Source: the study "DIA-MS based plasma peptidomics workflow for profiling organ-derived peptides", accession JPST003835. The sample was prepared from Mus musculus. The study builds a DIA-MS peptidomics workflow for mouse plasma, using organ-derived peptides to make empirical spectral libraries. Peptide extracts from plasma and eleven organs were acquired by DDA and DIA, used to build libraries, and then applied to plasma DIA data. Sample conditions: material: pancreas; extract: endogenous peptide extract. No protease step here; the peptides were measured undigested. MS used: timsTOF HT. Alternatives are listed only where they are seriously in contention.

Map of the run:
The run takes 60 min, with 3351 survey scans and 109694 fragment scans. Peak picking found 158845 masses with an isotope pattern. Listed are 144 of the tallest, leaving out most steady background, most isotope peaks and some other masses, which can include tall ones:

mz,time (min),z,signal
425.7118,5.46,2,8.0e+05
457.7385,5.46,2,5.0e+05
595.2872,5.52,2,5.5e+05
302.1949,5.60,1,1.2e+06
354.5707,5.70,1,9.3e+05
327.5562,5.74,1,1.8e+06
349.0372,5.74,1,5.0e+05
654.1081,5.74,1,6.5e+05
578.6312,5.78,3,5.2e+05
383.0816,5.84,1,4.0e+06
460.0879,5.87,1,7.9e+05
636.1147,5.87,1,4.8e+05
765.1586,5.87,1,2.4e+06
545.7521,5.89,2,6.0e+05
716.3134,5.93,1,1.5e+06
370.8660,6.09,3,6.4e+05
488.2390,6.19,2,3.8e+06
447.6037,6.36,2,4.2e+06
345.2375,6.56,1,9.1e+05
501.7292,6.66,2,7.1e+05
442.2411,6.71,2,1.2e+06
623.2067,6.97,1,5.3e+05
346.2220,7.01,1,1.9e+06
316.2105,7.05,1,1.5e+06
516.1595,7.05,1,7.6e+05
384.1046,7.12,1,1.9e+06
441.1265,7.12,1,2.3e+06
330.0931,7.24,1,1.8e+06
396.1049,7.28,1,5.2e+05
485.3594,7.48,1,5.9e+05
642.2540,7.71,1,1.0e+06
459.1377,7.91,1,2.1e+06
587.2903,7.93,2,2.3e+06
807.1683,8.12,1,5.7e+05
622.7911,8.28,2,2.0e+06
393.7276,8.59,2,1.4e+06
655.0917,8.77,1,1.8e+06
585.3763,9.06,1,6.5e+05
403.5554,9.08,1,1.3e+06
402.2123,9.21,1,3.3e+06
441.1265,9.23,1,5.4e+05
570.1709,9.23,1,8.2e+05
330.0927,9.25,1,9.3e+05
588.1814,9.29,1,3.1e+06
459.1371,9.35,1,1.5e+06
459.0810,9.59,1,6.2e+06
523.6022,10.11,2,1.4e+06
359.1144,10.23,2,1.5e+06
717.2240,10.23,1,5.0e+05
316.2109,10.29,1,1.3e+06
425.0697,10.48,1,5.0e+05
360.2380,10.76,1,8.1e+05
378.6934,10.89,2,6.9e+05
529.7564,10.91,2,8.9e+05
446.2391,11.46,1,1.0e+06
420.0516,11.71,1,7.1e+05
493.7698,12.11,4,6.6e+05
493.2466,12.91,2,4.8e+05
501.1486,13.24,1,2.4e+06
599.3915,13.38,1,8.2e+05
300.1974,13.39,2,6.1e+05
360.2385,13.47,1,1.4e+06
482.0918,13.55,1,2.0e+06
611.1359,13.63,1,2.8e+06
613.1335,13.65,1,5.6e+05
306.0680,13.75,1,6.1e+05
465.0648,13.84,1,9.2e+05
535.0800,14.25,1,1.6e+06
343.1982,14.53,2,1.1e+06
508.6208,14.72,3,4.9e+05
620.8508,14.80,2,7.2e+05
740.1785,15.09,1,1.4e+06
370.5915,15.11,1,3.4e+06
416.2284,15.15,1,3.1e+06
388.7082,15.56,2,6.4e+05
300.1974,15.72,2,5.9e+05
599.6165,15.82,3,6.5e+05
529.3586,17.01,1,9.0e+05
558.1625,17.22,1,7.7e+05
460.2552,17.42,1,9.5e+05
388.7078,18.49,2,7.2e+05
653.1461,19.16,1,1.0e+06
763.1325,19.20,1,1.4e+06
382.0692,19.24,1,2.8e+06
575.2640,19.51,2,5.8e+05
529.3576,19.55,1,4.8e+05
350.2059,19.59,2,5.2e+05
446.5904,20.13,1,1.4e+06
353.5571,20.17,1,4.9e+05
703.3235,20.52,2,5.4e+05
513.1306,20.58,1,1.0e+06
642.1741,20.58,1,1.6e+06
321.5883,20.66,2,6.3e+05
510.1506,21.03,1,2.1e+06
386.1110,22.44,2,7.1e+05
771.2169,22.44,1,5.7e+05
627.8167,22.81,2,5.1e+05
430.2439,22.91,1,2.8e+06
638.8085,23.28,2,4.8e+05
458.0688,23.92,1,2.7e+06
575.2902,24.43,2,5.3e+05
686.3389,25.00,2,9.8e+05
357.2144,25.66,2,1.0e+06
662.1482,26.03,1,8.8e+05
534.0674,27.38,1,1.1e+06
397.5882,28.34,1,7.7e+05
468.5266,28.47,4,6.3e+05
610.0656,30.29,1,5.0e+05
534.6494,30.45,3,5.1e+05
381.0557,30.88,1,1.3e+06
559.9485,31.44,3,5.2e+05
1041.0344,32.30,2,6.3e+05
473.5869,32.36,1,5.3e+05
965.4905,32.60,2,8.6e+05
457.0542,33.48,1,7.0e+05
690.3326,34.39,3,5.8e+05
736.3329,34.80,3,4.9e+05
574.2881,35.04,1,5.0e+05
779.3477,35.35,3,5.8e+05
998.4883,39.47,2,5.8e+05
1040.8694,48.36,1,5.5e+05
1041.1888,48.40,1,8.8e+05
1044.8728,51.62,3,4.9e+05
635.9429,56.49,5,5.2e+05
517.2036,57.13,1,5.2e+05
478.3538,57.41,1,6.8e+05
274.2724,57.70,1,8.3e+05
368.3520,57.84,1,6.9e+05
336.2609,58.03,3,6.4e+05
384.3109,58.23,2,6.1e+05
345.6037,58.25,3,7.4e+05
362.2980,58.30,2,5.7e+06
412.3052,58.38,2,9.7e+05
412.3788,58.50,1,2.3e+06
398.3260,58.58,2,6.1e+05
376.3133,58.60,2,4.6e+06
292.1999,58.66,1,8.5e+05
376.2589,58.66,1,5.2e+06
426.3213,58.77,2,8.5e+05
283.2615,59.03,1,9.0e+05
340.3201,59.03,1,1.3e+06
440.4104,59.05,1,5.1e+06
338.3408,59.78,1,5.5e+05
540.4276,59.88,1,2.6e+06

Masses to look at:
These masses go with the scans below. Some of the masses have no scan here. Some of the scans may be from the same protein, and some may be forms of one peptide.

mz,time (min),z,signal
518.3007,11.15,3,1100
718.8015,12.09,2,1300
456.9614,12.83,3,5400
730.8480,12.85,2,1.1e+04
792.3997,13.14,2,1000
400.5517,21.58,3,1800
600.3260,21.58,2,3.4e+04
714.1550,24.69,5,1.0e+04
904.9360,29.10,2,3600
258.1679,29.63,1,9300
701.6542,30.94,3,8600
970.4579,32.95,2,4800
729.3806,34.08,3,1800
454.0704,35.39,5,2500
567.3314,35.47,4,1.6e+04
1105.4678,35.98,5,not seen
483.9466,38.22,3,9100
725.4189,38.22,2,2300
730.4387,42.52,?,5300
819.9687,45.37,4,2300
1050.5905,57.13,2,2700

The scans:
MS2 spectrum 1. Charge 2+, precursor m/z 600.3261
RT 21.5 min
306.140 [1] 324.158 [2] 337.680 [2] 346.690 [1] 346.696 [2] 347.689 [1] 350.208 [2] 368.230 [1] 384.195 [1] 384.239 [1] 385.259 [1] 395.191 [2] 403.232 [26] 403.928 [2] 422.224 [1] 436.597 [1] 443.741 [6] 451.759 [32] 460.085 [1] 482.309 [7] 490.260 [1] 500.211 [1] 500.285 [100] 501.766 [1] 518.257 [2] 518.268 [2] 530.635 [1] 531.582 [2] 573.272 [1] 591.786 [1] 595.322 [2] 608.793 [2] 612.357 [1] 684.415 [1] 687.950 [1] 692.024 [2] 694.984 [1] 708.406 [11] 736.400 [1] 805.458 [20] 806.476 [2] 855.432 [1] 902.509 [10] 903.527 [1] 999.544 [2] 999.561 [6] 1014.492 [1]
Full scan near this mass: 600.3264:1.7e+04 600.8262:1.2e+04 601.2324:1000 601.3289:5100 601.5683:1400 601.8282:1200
Fragment assignments: [(324.16, "int EPP"), (368.23, "y3-NH3+"), (385.26, "y3+"), (395.19, "b4+"), (403.23, "y7++"), (451.76, "y8++"), (482.31, "y4+"), (500.29, "y9++"), (708.41, "y6+"), (805.46, "y7+"), (902.51, "y8+"), (999.56, "y9+")]
Assignment: AEPPPPEPPRI
How sure: 99%

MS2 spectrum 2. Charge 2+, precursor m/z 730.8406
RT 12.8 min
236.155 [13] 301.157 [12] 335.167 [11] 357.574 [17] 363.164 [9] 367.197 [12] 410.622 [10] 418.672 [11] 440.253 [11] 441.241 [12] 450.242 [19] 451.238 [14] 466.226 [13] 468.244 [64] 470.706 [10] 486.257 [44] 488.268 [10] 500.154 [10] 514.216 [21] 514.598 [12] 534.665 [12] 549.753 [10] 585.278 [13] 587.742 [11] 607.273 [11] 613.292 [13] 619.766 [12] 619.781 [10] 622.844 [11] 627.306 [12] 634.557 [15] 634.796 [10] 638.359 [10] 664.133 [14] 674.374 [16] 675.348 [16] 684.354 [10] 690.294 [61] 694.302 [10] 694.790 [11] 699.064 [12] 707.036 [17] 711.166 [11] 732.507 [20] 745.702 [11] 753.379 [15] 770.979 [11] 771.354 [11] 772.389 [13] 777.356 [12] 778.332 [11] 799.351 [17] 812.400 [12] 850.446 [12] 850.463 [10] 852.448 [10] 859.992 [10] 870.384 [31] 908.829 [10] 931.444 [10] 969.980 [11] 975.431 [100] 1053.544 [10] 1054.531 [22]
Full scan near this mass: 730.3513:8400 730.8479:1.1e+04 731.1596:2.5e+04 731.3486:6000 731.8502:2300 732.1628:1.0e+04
Fragment assignments: [(367.20, "b4-H2O+"), (468.24, "b5-H2O+"), (486.26, "b5+"), (514.22, "int PTEGE"), (684.35, "b7+"), (690.29, "y7+"), (753.38, "b8-H2O+"), (850.45, "b9-H2O+"), (975.43, "y10+")]
Assignment: VSPTTPTSPTEGEAS
How sure: 60%

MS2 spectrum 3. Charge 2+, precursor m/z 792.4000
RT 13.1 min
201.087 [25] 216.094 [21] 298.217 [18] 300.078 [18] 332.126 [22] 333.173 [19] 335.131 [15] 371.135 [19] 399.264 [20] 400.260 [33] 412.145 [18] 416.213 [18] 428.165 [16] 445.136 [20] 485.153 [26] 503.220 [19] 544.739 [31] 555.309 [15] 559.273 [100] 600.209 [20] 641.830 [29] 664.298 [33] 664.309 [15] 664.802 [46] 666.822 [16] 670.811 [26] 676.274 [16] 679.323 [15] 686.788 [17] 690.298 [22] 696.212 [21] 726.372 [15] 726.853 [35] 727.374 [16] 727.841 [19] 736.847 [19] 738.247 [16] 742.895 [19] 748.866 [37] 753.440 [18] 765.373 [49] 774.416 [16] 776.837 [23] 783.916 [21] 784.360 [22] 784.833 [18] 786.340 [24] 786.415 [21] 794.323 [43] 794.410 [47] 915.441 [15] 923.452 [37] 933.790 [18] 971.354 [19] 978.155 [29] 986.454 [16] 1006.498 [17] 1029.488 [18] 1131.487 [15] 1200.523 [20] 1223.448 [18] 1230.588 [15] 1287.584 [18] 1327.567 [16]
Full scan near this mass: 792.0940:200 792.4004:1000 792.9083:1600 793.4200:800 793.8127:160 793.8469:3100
Fragment assignments: [(298.22, "b3+"), (333.17, "y3+"), (555.31, "b6+"), (559.27, "y5+"), (670.81, "y14-NH3++"), (679.32, "y14++"), (726.37, "b8+"), (726.85, "y15-H2O++"), (915.44, "y9+"), (1029.49, "y10+")]
Assignment: IIAEGANGPTTPEADK
How sure: 90%

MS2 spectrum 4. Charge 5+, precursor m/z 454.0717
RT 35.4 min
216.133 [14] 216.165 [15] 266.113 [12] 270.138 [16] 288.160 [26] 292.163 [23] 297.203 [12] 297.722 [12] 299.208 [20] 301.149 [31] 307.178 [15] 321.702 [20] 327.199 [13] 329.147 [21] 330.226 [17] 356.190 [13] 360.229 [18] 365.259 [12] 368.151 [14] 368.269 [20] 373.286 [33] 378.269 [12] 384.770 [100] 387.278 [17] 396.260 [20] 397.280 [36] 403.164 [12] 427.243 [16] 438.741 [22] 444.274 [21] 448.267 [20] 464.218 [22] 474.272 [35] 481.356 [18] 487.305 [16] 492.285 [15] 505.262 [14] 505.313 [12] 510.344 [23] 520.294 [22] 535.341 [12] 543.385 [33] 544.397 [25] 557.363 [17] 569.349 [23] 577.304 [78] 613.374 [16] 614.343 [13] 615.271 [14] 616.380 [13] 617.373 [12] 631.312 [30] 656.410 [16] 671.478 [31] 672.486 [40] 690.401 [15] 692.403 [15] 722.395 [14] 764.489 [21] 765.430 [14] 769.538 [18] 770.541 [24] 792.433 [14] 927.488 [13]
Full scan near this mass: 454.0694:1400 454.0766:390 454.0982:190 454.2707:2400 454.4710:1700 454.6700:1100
Fragment assignments: [(373.29, "y3+"), (384.77, "y7++"), (543.39, "y5+"), (616.38, "y11++"), (671.48, "y6+")]
Assignment: MKLYSLSVLYKGDPKAVLLK
How sure: 75%

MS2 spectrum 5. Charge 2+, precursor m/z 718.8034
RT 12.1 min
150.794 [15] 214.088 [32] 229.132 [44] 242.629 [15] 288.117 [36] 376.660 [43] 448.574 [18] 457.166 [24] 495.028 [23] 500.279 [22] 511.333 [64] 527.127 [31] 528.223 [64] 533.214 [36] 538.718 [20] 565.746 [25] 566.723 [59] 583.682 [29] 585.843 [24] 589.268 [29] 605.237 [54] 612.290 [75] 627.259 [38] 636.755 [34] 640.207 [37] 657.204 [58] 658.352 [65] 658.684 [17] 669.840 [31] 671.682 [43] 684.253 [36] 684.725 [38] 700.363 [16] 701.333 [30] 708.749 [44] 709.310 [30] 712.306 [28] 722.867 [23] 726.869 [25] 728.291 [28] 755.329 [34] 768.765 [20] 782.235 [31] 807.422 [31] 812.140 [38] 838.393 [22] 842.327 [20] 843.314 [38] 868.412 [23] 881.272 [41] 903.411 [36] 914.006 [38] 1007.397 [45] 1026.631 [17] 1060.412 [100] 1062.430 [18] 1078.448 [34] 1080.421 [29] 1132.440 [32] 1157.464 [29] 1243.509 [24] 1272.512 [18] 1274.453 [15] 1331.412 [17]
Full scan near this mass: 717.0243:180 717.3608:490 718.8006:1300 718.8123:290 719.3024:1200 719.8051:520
Fragment assignments: [(288.12, "b3+"), (566.72, "y10-NH3++"), (627.26, "b12-H2O++"), (1007.40, "y8+"), (1060.41, "b10+"), (1078.45, "y9+"), (1132.44, "y10-NH3+"), (1157.46, "b11+")]
Assignment: SEAAADREDDPNF
How sure: 99%

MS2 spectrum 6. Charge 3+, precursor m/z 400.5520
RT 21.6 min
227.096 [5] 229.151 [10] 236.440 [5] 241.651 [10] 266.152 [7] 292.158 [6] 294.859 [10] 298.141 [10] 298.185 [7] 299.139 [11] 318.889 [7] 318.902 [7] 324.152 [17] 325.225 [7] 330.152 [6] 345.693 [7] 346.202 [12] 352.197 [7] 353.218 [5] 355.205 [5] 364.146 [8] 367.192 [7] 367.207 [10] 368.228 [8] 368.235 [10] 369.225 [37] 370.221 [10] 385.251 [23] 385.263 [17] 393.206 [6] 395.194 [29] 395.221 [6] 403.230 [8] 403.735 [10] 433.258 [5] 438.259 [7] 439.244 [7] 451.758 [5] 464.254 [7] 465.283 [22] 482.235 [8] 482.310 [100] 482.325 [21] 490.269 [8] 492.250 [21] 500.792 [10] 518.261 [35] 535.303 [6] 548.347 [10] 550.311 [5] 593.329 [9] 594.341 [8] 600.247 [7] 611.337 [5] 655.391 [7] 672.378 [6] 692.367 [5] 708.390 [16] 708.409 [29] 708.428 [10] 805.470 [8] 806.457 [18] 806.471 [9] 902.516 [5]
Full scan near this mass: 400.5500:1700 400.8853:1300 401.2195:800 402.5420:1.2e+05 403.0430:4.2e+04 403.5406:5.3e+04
The same neutral mass as scan 1, at another charge and at about the same time. Recurring here: scan 1's b4+, y3+, y4+, y6+, y7+, y7++, y8+ and y8++.
Fragment assignments: [(298.14, "b3+"), (368.23, "y3-NH3+"), (385.25, "y3+"), (395.19, "b4+"), (403.23, "y7++"), (451.76, "y8++"), (464.25, "a5+"), (465.28, "y4-NH3+"), (482.31, "y4+"), (492.25, "b5+"), (518.26, "int PPPPE"), (593.33, "y5-H2O+"), (708.41, "y6+"), (805.47, "y7+"), (902.52, "y8+")]
Assignment: AEPPPPEPPRI
How sure: 99%

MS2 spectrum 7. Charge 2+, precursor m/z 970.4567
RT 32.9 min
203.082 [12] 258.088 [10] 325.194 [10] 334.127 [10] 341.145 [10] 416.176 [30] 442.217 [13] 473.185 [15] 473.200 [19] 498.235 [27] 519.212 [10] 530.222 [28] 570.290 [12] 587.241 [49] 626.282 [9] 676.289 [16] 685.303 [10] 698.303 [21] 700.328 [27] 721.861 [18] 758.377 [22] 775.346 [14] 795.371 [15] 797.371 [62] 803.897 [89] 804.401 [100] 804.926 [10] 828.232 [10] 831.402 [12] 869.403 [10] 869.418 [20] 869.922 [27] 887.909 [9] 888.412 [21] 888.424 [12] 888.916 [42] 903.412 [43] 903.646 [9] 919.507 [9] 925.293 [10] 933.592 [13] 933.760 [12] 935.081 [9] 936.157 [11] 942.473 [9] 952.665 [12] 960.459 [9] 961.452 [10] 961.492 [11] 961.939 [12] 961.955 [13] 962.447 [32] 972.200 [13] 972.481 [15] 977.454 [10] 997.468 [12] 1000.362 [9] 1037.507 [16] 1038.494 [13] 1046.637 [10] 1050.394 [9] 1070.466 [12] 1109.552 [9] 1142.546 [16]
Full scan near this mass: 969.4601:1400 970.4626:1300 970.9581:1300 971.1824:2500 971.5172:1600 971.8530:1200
Fragment assignments: [(203.08, "b2+"), (334.13, "b3+"), (498.24, "y4+"), (570.29, "int PSGTVQ"), (676.29, "b7+"), (775.35, "b8+"), (795.37, "b15++"), (803.90, "y15++"), (804.40, "y15++ iso1"), (869.42, "y16++"), (869.92, "y16++ iso1"), (887.91, "b17++"), (903.41, "b9+"), (961.45, "precursor-H2O++"), (961.94, "precursor-NH3++"), (961.96, "precursor-H2O++ iso1"), (1037.51, "y9+")]
Assignment: MAMPSGTVQPKQDAFANF
How sure: 90%

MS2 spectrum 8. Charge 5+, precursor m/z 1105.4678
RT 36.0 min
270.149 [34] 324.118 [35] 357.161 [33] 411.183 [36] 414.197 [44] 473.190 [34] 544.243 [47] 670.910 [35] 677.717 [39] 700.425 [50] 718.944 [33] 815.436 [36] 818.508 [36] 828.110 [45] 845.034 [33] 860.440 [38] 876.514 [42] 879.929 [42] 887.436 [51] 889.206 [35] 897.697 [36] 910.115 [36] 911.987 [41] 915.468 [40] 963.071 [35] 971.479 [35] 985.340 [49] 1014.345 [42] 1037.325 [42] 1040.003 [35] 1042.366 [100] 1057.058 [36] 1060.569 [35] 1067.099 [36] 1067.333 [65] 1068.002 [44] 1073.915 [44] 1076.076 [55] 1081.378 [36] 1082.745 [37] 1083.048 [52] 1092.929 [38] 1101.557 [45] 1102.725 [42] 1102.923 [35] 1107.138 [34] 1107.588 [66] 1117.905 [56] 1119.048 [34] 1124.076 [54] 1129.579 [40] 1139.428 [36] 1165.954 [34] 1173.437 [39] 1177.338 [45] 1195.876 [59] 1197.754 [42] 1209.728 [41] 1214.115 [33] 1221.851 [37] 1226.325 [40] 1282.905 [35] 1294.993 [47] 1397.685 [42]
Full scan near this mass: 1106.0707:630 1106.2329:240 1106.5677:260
Fragment assignments: -
Assignment: unidentified

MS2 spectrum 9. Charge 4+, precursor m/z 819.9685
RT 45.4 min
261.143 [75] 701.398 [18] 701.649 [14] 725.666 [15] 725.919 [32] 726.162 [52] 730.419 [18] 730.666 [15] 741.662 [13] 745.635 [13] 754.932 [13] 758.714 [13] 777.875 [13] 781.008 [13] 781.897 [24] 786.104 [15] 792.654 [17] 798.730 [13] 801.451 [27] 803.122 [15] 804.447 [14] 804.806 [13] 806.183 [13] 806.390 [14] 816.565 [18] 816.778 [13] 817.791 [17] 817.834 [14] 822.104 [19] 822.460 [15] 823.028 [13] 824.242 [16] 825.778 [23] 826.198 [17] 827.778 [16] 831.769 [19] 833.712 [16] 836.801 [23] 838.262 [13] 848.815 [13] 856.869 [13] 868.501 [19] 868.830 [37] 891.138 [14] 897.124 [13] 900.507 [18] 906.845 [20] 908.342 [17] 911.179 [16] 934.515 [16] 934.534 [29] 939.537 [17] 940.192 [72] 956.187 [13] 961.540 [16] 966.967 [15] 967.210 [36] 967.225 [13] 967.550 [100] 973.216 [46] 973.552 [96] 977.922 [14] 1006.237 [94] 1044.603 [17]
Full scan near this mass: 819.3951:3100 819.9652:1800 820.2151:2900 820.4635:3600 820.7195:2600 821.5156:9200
Fragment assignments: -
Assignment: not identified

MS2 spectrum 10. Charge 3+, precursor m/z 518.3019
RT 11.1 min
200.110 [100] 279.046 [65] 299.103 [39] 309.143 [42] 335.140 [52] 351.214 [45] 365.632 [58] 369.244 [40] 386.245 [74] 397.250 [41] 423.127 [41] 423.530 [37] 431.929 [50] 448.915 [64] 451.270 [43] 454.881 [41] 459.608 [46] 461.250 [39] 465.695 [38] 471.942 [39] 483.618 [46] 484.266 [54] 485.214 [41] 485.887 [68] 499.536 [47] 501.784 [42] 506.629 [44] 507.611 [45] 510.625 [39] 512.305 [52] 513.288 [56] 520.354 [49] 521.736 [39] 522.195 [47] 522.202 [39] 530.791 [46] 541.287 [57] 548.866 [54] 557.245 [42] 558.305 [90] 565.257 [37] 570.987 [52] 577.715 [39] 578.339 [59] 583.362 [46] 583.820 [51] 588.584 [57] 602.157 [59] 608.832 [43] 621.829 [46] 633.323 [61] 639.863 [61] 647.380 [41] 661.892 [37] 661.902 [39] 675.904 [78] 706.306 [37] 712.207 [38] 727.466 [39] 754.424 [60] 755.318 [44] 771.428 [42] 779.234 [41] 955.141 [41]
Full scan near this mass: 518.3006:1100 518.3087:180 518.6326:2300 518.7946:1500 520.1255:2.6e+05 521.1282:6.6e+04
Fragment assignments: [(512.31, "precursor-H2O+++"), (558.31, "b5+"), (583.36, "b10++"), (675.90, "b12++"), (754.42, "y7+")]
Assignment: RQSSVKLLRPQGPS
How sure: 90%

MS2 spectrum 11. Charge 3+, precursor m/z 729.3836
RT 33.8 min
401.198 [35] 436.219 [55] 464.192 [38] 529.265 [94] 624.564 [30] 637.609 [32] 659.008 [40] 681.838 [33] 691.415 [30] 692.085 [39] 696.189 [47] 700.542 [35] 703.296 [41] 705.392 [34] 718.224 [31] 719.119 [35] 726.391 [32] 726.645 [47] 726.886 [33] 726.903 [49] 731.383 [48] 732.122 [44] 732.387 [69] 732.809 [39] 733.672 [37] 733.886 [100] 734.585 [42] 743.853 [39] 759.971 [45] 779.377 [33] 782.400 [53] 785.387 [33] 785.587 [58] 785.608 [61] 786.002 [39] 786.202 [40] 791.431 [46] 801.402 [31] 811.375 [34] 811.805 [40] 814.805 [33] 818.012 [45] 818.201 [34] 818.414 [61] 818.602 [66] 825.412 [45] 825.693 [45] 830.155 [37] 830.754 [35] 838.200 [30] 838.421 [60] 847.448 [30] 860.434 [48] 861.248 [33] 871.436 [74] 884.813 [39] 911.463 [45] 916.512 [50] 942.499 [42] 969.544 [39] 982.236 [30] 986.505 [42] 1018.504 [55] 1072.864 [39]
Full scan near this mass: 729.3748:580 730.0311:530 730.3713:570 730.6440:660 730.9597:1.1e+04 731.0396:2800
Fragment assignments: -
Assignment: no reliable match

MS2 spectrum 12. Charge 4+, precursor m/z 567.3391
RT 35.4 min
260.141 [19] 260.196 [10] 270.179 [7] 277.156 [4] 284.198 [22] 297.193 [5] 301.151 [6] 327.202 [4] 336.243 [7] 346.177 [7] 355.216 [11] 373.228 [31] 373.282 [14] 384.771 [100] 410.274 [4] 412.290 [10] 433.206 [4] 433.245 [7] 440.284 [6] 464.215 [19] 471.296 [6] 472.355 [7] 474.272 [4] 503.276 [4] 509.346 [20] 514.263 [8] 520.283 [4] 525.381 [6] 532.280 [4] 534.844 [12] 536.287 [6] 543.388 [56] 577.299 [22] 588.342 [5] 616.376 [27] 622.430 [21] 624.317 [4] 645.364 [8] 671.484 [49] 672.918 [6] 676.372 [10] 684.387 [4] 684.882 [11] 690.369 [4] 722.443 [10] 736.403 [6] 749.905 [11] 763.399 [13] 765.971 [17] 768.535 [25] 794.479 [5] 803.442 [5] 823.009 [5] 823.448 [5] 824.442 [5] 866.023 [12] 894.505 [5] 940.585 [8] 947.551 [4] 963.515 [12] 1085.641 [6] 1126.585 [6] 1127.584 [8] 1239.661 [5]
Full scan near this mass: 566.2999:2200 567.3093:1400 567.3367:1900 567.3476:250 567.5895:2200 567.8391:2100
Fragment assignments: [(260.14, "b2+"), (260.20, "y2+"), (277.16, "int LY"), (284.20, "int AVL"), (297.19, "int PKA"), (301.15, "int KGD"), (336.24, "y6++"), (355.22, "b3-H2O+"), (373.23, "b3+"), (373.28, "y3+"), (384.77, "y7++"), (412.29, "int KAVL"), (464.22, "int YKGD"), (472.36, "y4+"), (509.35, "int PKAVL"), (534.84, "y10++"), (536.29, "b4+"), (543.39, "y5+"), (616.38, "y11++"), (622.43, "int PKAVLL"), (671.48, "y6+"), (672.92, "y12++"), (722.44, "y13++"), (736.40, "b6+"), (749.91, "b13++"), (765.97, "y14++"), (768.54, "y7+"), (823.45, "b7+"), (866.02, "y16++"), (940.59, "y9+"), (947.55, "y17++")]
Assignment: MKLYSLSVLYKGDPKAVLLK
How sure: 99%

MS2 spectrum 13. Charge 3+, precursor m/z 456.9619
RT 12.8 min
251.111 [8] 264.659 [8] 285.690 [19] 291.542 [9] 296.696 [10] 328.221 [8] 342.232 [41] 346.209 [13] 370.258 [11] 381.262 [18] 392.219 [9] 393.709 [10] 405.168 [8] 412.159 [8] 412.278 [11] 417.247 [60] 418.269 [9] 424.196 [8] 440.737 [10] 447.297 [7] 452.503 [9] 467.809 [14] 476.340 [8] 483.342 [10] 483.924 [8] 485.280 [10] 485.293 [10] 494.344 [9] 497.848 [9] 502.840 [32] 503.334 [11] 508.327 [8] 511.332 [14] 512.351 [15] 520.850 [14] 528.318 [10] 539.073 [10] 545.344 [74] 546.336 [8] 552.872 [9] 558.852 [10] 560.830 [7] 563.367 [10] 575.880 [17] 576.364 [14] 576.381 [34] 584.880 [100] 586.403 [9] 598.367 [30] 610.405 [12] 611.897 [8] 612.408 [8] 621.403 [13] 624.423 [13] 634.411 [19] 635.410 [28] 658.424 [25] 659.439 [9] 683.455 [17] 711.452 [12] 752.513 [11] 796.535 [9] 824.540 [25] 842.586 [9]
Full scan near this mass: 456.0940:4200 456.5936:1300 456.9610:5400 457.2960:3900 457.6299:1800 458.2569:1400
Fragment assignments: [(264.66, "y5-NH3++"), (346.21, "y3+"), (417.25, "y4+"), (467.81, "b8-H2O++"), (485.28, "b4+"), (503.33, "b9-H2O++"), (511.33, "int QRLL"), (520.85, "y9++"), (528.32, "y5-NH3+"), (545.34, "y5+"), (576.36, "y10-NH3++"), (576.38, "b10++"), (584.88, "y10++"), (598.37, "b5+"), (611.90, "b11++"), (634.41, "y11++"), (658.42, "y6+"), (683.46, "a6+"), (711.45, "b6+"), (796.54, "a7+"), (824.54, "b7+")]
Assignment: TVQRLLLKAKAQ
How sure: 99%

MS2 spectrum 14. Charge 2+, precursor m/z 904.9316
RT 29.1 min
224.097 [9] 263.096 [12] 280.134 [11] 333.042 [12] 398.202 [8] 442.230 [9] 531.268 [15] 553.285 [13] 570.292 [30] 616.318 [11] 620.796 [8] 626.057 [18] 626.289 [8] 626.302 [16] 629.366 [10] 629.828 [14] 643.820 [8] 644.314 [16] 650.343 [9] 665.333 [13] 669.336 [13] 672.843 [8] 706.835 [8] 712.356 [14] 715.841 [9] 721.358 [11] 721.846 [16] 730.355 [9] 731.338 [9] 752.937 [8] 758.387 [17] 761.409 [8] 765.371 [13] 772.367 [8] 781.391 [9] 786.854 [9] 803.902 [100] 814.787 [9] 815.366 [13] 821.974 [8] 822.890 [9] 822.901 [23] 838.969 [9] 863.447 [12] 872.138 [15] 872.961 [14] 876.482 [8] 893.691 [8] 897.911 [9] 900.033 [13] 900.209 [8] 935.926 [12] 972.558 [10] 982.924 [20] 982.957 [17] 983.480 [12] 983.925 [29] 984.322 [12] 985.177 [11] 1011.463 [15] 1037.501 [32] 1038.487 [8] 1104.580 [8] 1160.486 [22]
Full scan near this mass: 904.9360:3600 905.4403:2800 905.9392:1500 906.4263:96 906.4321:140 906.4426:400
Against scan 7, this peptide measures about 131.05 Da lighter. The peaks in common include that scan's y9+ and y15++. Moved by the same mass: that scan's b9+ to 772.37 (b8+ here).
Fragment assignments: [(280.13, "y2+"), (442.23, "int PSGTV"), (570.29, "int PSGTVQ"), (620.80, "b12++"), (626.30, "b7-H2O+"), (644.31, "b7+"), (765.37, "b15++"), (772.37, "b8+"), (803.90, "y15++"), (1037.50, "y9+")]
Assignment: AMPSGTVQPKQDAFANF
How sure: 60%

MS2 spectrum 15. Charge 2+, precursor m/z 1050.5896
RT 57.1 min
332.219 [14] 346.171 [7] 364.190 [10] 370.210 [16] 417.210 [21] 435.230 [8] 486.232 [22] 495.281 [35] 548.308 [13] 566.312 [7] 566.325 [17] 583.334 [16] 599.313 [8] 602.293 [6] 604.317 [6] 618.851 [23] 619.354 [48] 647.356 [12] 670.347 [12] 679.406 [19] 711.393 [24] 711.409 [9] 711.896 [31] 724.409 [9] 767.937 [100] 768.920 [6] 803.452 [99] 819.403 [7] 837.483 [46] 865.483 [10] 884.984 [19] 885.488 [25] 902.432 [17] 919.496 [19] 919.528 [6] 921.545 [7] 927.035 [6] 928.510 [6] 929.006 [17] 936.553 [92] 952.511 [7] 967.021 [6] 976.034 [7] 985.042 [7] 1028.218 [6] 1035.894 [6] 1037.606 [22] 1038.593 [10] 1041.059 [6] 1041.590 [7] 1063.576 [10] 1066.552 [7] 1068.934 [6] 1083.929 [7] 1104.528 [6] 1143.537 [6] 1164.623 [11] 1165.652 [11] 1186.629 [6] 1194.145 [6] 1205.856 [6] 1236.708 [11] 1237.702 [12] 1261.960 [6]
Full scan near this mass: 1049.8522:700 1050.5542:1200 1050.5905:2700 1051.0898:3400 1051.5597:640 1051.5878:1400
Fragment assignments: [(332.22, "y3+"), (364.19, "int YSL"), (370.21, "int AGQI"), (495.28, "y4+"), (548.31, "y5-H2O+"), (566.31, "y5+"), (583.33, "b11++"), (618.85, "b12++"), (647.36, "b13++"), (679.41, "y6+"), (711.39, "b14++"), (711.90, "b14++ iso1"), (724.41, "b6+"), (767.94, "b15++"), (803.45, "b16++"), (837.48, "b7+"), (884.98, "b17++"), (885.49, "b17++ iso1"), (919.50, "b18-H2O++"), (919.53, "b8-NH3+"), (921.55, "y18++"), (928.51, "b18++"), (936.55, "b8+"), (976.03, "b19-H2O++"), (985.04, "b19++"), (1037.61, "b9+"), (1041.59, "precursor-H2O++"), (1063.58, "y11+"), (1164.62, "y12+"), (1165.65, "b11+"), (1236.71, "b12+"), (1237.70, "b12+ iso1")]
Assignment: (+42.01)-SEPIRVLVTGAAGQIAYSLL
How sure: 99%

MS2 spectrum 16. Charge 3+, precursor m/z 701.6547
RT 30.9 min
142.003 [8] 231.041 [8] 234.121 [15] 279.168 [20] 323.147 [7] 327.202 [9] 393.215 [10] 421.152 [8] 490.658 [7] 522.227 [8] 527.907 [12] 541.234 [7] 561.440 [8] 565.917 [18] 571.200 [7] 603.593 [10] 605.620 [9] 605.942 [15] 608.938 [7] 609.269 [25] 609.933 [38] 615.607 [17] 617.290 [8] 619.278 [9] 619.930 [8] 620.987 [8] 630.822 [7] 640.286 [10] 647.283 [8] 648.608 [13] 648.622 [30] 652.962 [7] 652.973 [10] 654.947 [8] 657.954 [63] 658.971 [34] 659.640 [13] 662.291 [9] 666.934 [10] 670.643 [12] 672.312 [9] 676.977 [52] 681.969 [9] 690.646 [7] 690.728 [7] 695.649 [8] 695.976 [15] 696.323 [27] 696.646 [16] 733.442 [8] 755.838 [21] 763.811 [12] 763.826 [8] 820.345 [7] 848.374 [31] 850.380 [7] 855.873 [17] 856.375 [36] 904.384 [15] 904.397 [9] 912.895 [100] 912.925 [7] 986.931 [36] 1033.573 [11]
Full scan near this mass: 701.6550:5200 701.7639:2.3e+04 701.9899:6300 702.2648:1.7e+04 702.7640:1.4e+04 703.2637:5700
Fragment assignments: -
Assignment: unassigned

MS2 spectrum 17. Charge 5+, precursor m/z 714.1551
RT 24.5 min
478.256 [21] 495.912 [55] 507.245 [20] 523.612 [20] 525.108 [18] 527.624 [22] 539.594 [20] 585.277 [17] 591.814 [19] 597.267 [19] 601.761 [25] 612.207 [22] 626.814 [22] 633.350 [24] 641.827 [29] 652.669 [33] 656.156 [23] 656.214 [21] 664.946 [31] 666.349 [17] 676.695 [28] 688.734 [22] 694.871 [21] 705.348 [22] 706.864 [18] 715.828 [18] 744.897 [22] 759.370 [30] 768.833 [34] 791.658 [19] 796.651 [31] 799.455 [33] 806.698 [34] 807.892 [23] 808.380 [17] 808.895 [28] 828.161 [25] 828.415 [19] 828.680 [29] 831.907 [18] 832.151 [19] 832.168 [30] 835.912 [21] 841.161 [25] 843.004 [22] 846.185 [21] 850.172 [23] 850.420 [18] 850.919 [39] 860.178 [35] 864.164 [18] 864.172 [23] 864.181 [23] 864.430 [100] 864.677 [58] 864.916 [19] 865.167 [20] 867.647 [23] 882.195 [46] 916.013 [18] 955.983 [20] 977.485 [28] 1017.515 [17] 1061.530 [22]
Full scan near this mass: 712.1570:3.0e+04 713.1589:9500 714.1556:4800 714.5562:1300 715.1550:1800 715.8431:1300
Fragment assignments: -
Assignment: no reliable match

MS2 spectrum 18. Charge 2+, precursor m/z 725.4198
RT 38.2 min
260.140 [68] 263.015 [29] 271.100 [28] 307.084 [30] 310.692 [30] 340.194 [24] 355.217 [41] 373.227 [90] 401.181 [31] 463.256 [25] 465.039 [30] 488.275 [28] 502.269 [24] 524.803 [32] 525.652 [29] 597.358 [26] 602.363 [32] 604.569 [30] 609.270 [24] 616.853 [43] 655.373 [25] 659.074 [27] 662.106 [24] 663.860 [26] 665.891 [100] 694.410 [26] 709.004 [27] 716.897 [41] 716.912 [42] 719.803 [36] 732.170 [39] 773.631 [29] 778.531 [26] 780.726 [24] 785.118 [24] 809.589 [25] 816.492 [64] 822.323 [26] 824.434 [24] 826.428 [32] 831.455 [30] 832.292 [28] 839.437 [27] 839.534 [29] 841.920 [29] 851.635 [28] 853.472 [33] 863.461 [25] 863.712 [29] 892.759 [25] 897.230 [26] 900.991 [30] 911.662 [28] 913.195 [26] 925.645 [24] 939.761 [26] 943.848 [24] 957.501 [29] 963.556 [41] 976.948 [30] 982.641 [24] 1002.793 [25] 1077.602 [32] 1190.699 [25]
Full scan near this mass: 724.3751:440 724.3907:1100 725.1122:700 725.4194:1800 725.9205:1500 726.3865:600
Fragment assignments: [(260.14, "b2+"), (355.22, "b3-H2O+"), (373.23, "b3+"), (665.89, "b12++"), (716.90, "precursor-NH3++"), (816.49, "y8+"), (963.56, "y9+"), (1077.60, "y10+"), (1190.70, "y11+")]
Assignment: MKLNFSGLRALVT
How sure: 90%

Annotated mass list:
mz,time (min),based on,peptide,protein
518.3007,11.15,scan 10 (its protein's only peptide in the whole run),RQSSVKLLRPQGPS,Vps13c (rests on one peptide)
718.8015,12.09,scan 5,SEAAADREDDPNF,Glud1
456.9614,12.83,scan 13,TVQRLLLKAKAQ,Ncln
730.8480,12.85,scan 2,VSPTTPTSPTEGEAS (uncertain),"Dync1li1, if the peptide is right"
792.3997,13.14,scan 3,IIAEGANGPTTPEADK,Glud1
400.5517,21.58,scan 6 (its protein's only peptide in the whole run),AEPPPPEPPRI,Cd99l2 (rests on one peptide)
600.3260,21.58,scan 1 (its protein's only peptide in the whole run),AEPPPPEPPRI,Cd99l2 (rests on one peptide)
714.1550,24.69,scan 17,unknown,-
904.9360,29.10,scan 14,AMPSGTVQPKQDAFANF (uncertain),"Clint1, if the peptide is right"
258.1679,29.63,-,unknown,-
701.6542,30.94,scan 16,unknown,-
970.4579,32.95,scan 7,MAMPSGTVQPKQDAFANF,Clint1
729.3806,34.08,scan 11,unknown,-
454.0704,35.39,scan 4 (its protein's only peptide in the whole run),MKLYSLSVLYKGDPKAVLLK (uncertain),"Ykt6, if the peptide is right (rests on one peptide)"
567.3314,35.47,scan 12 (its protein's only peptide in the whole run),MKLYSLSVLYKGDPKAVLLK,Ykt6 (rests on one peptide)
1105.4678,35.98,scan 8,unknown,-
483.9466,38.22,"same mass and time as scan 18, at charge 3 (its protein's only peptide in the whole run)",MKLNFSGLRALVT,Cbr2 (rests on one peptide)
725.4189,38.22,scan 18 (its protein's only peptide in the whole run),MKLNFSGLRALVT,Cbr2 (rests on one peptide)
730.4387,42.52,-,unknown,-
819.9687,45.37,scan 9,unknown,-
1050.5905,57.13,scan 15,(+42.01)-SEPIRVLVTGAAGQIAYSLL,Mdh1

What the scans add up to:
- Scans 3 and 5: 2 peptides of Glutamate dehydrogenase 1, mitochondrial (Glud1, P26443). These scans cover residues 54-66 and 400-415 of its 558 residues.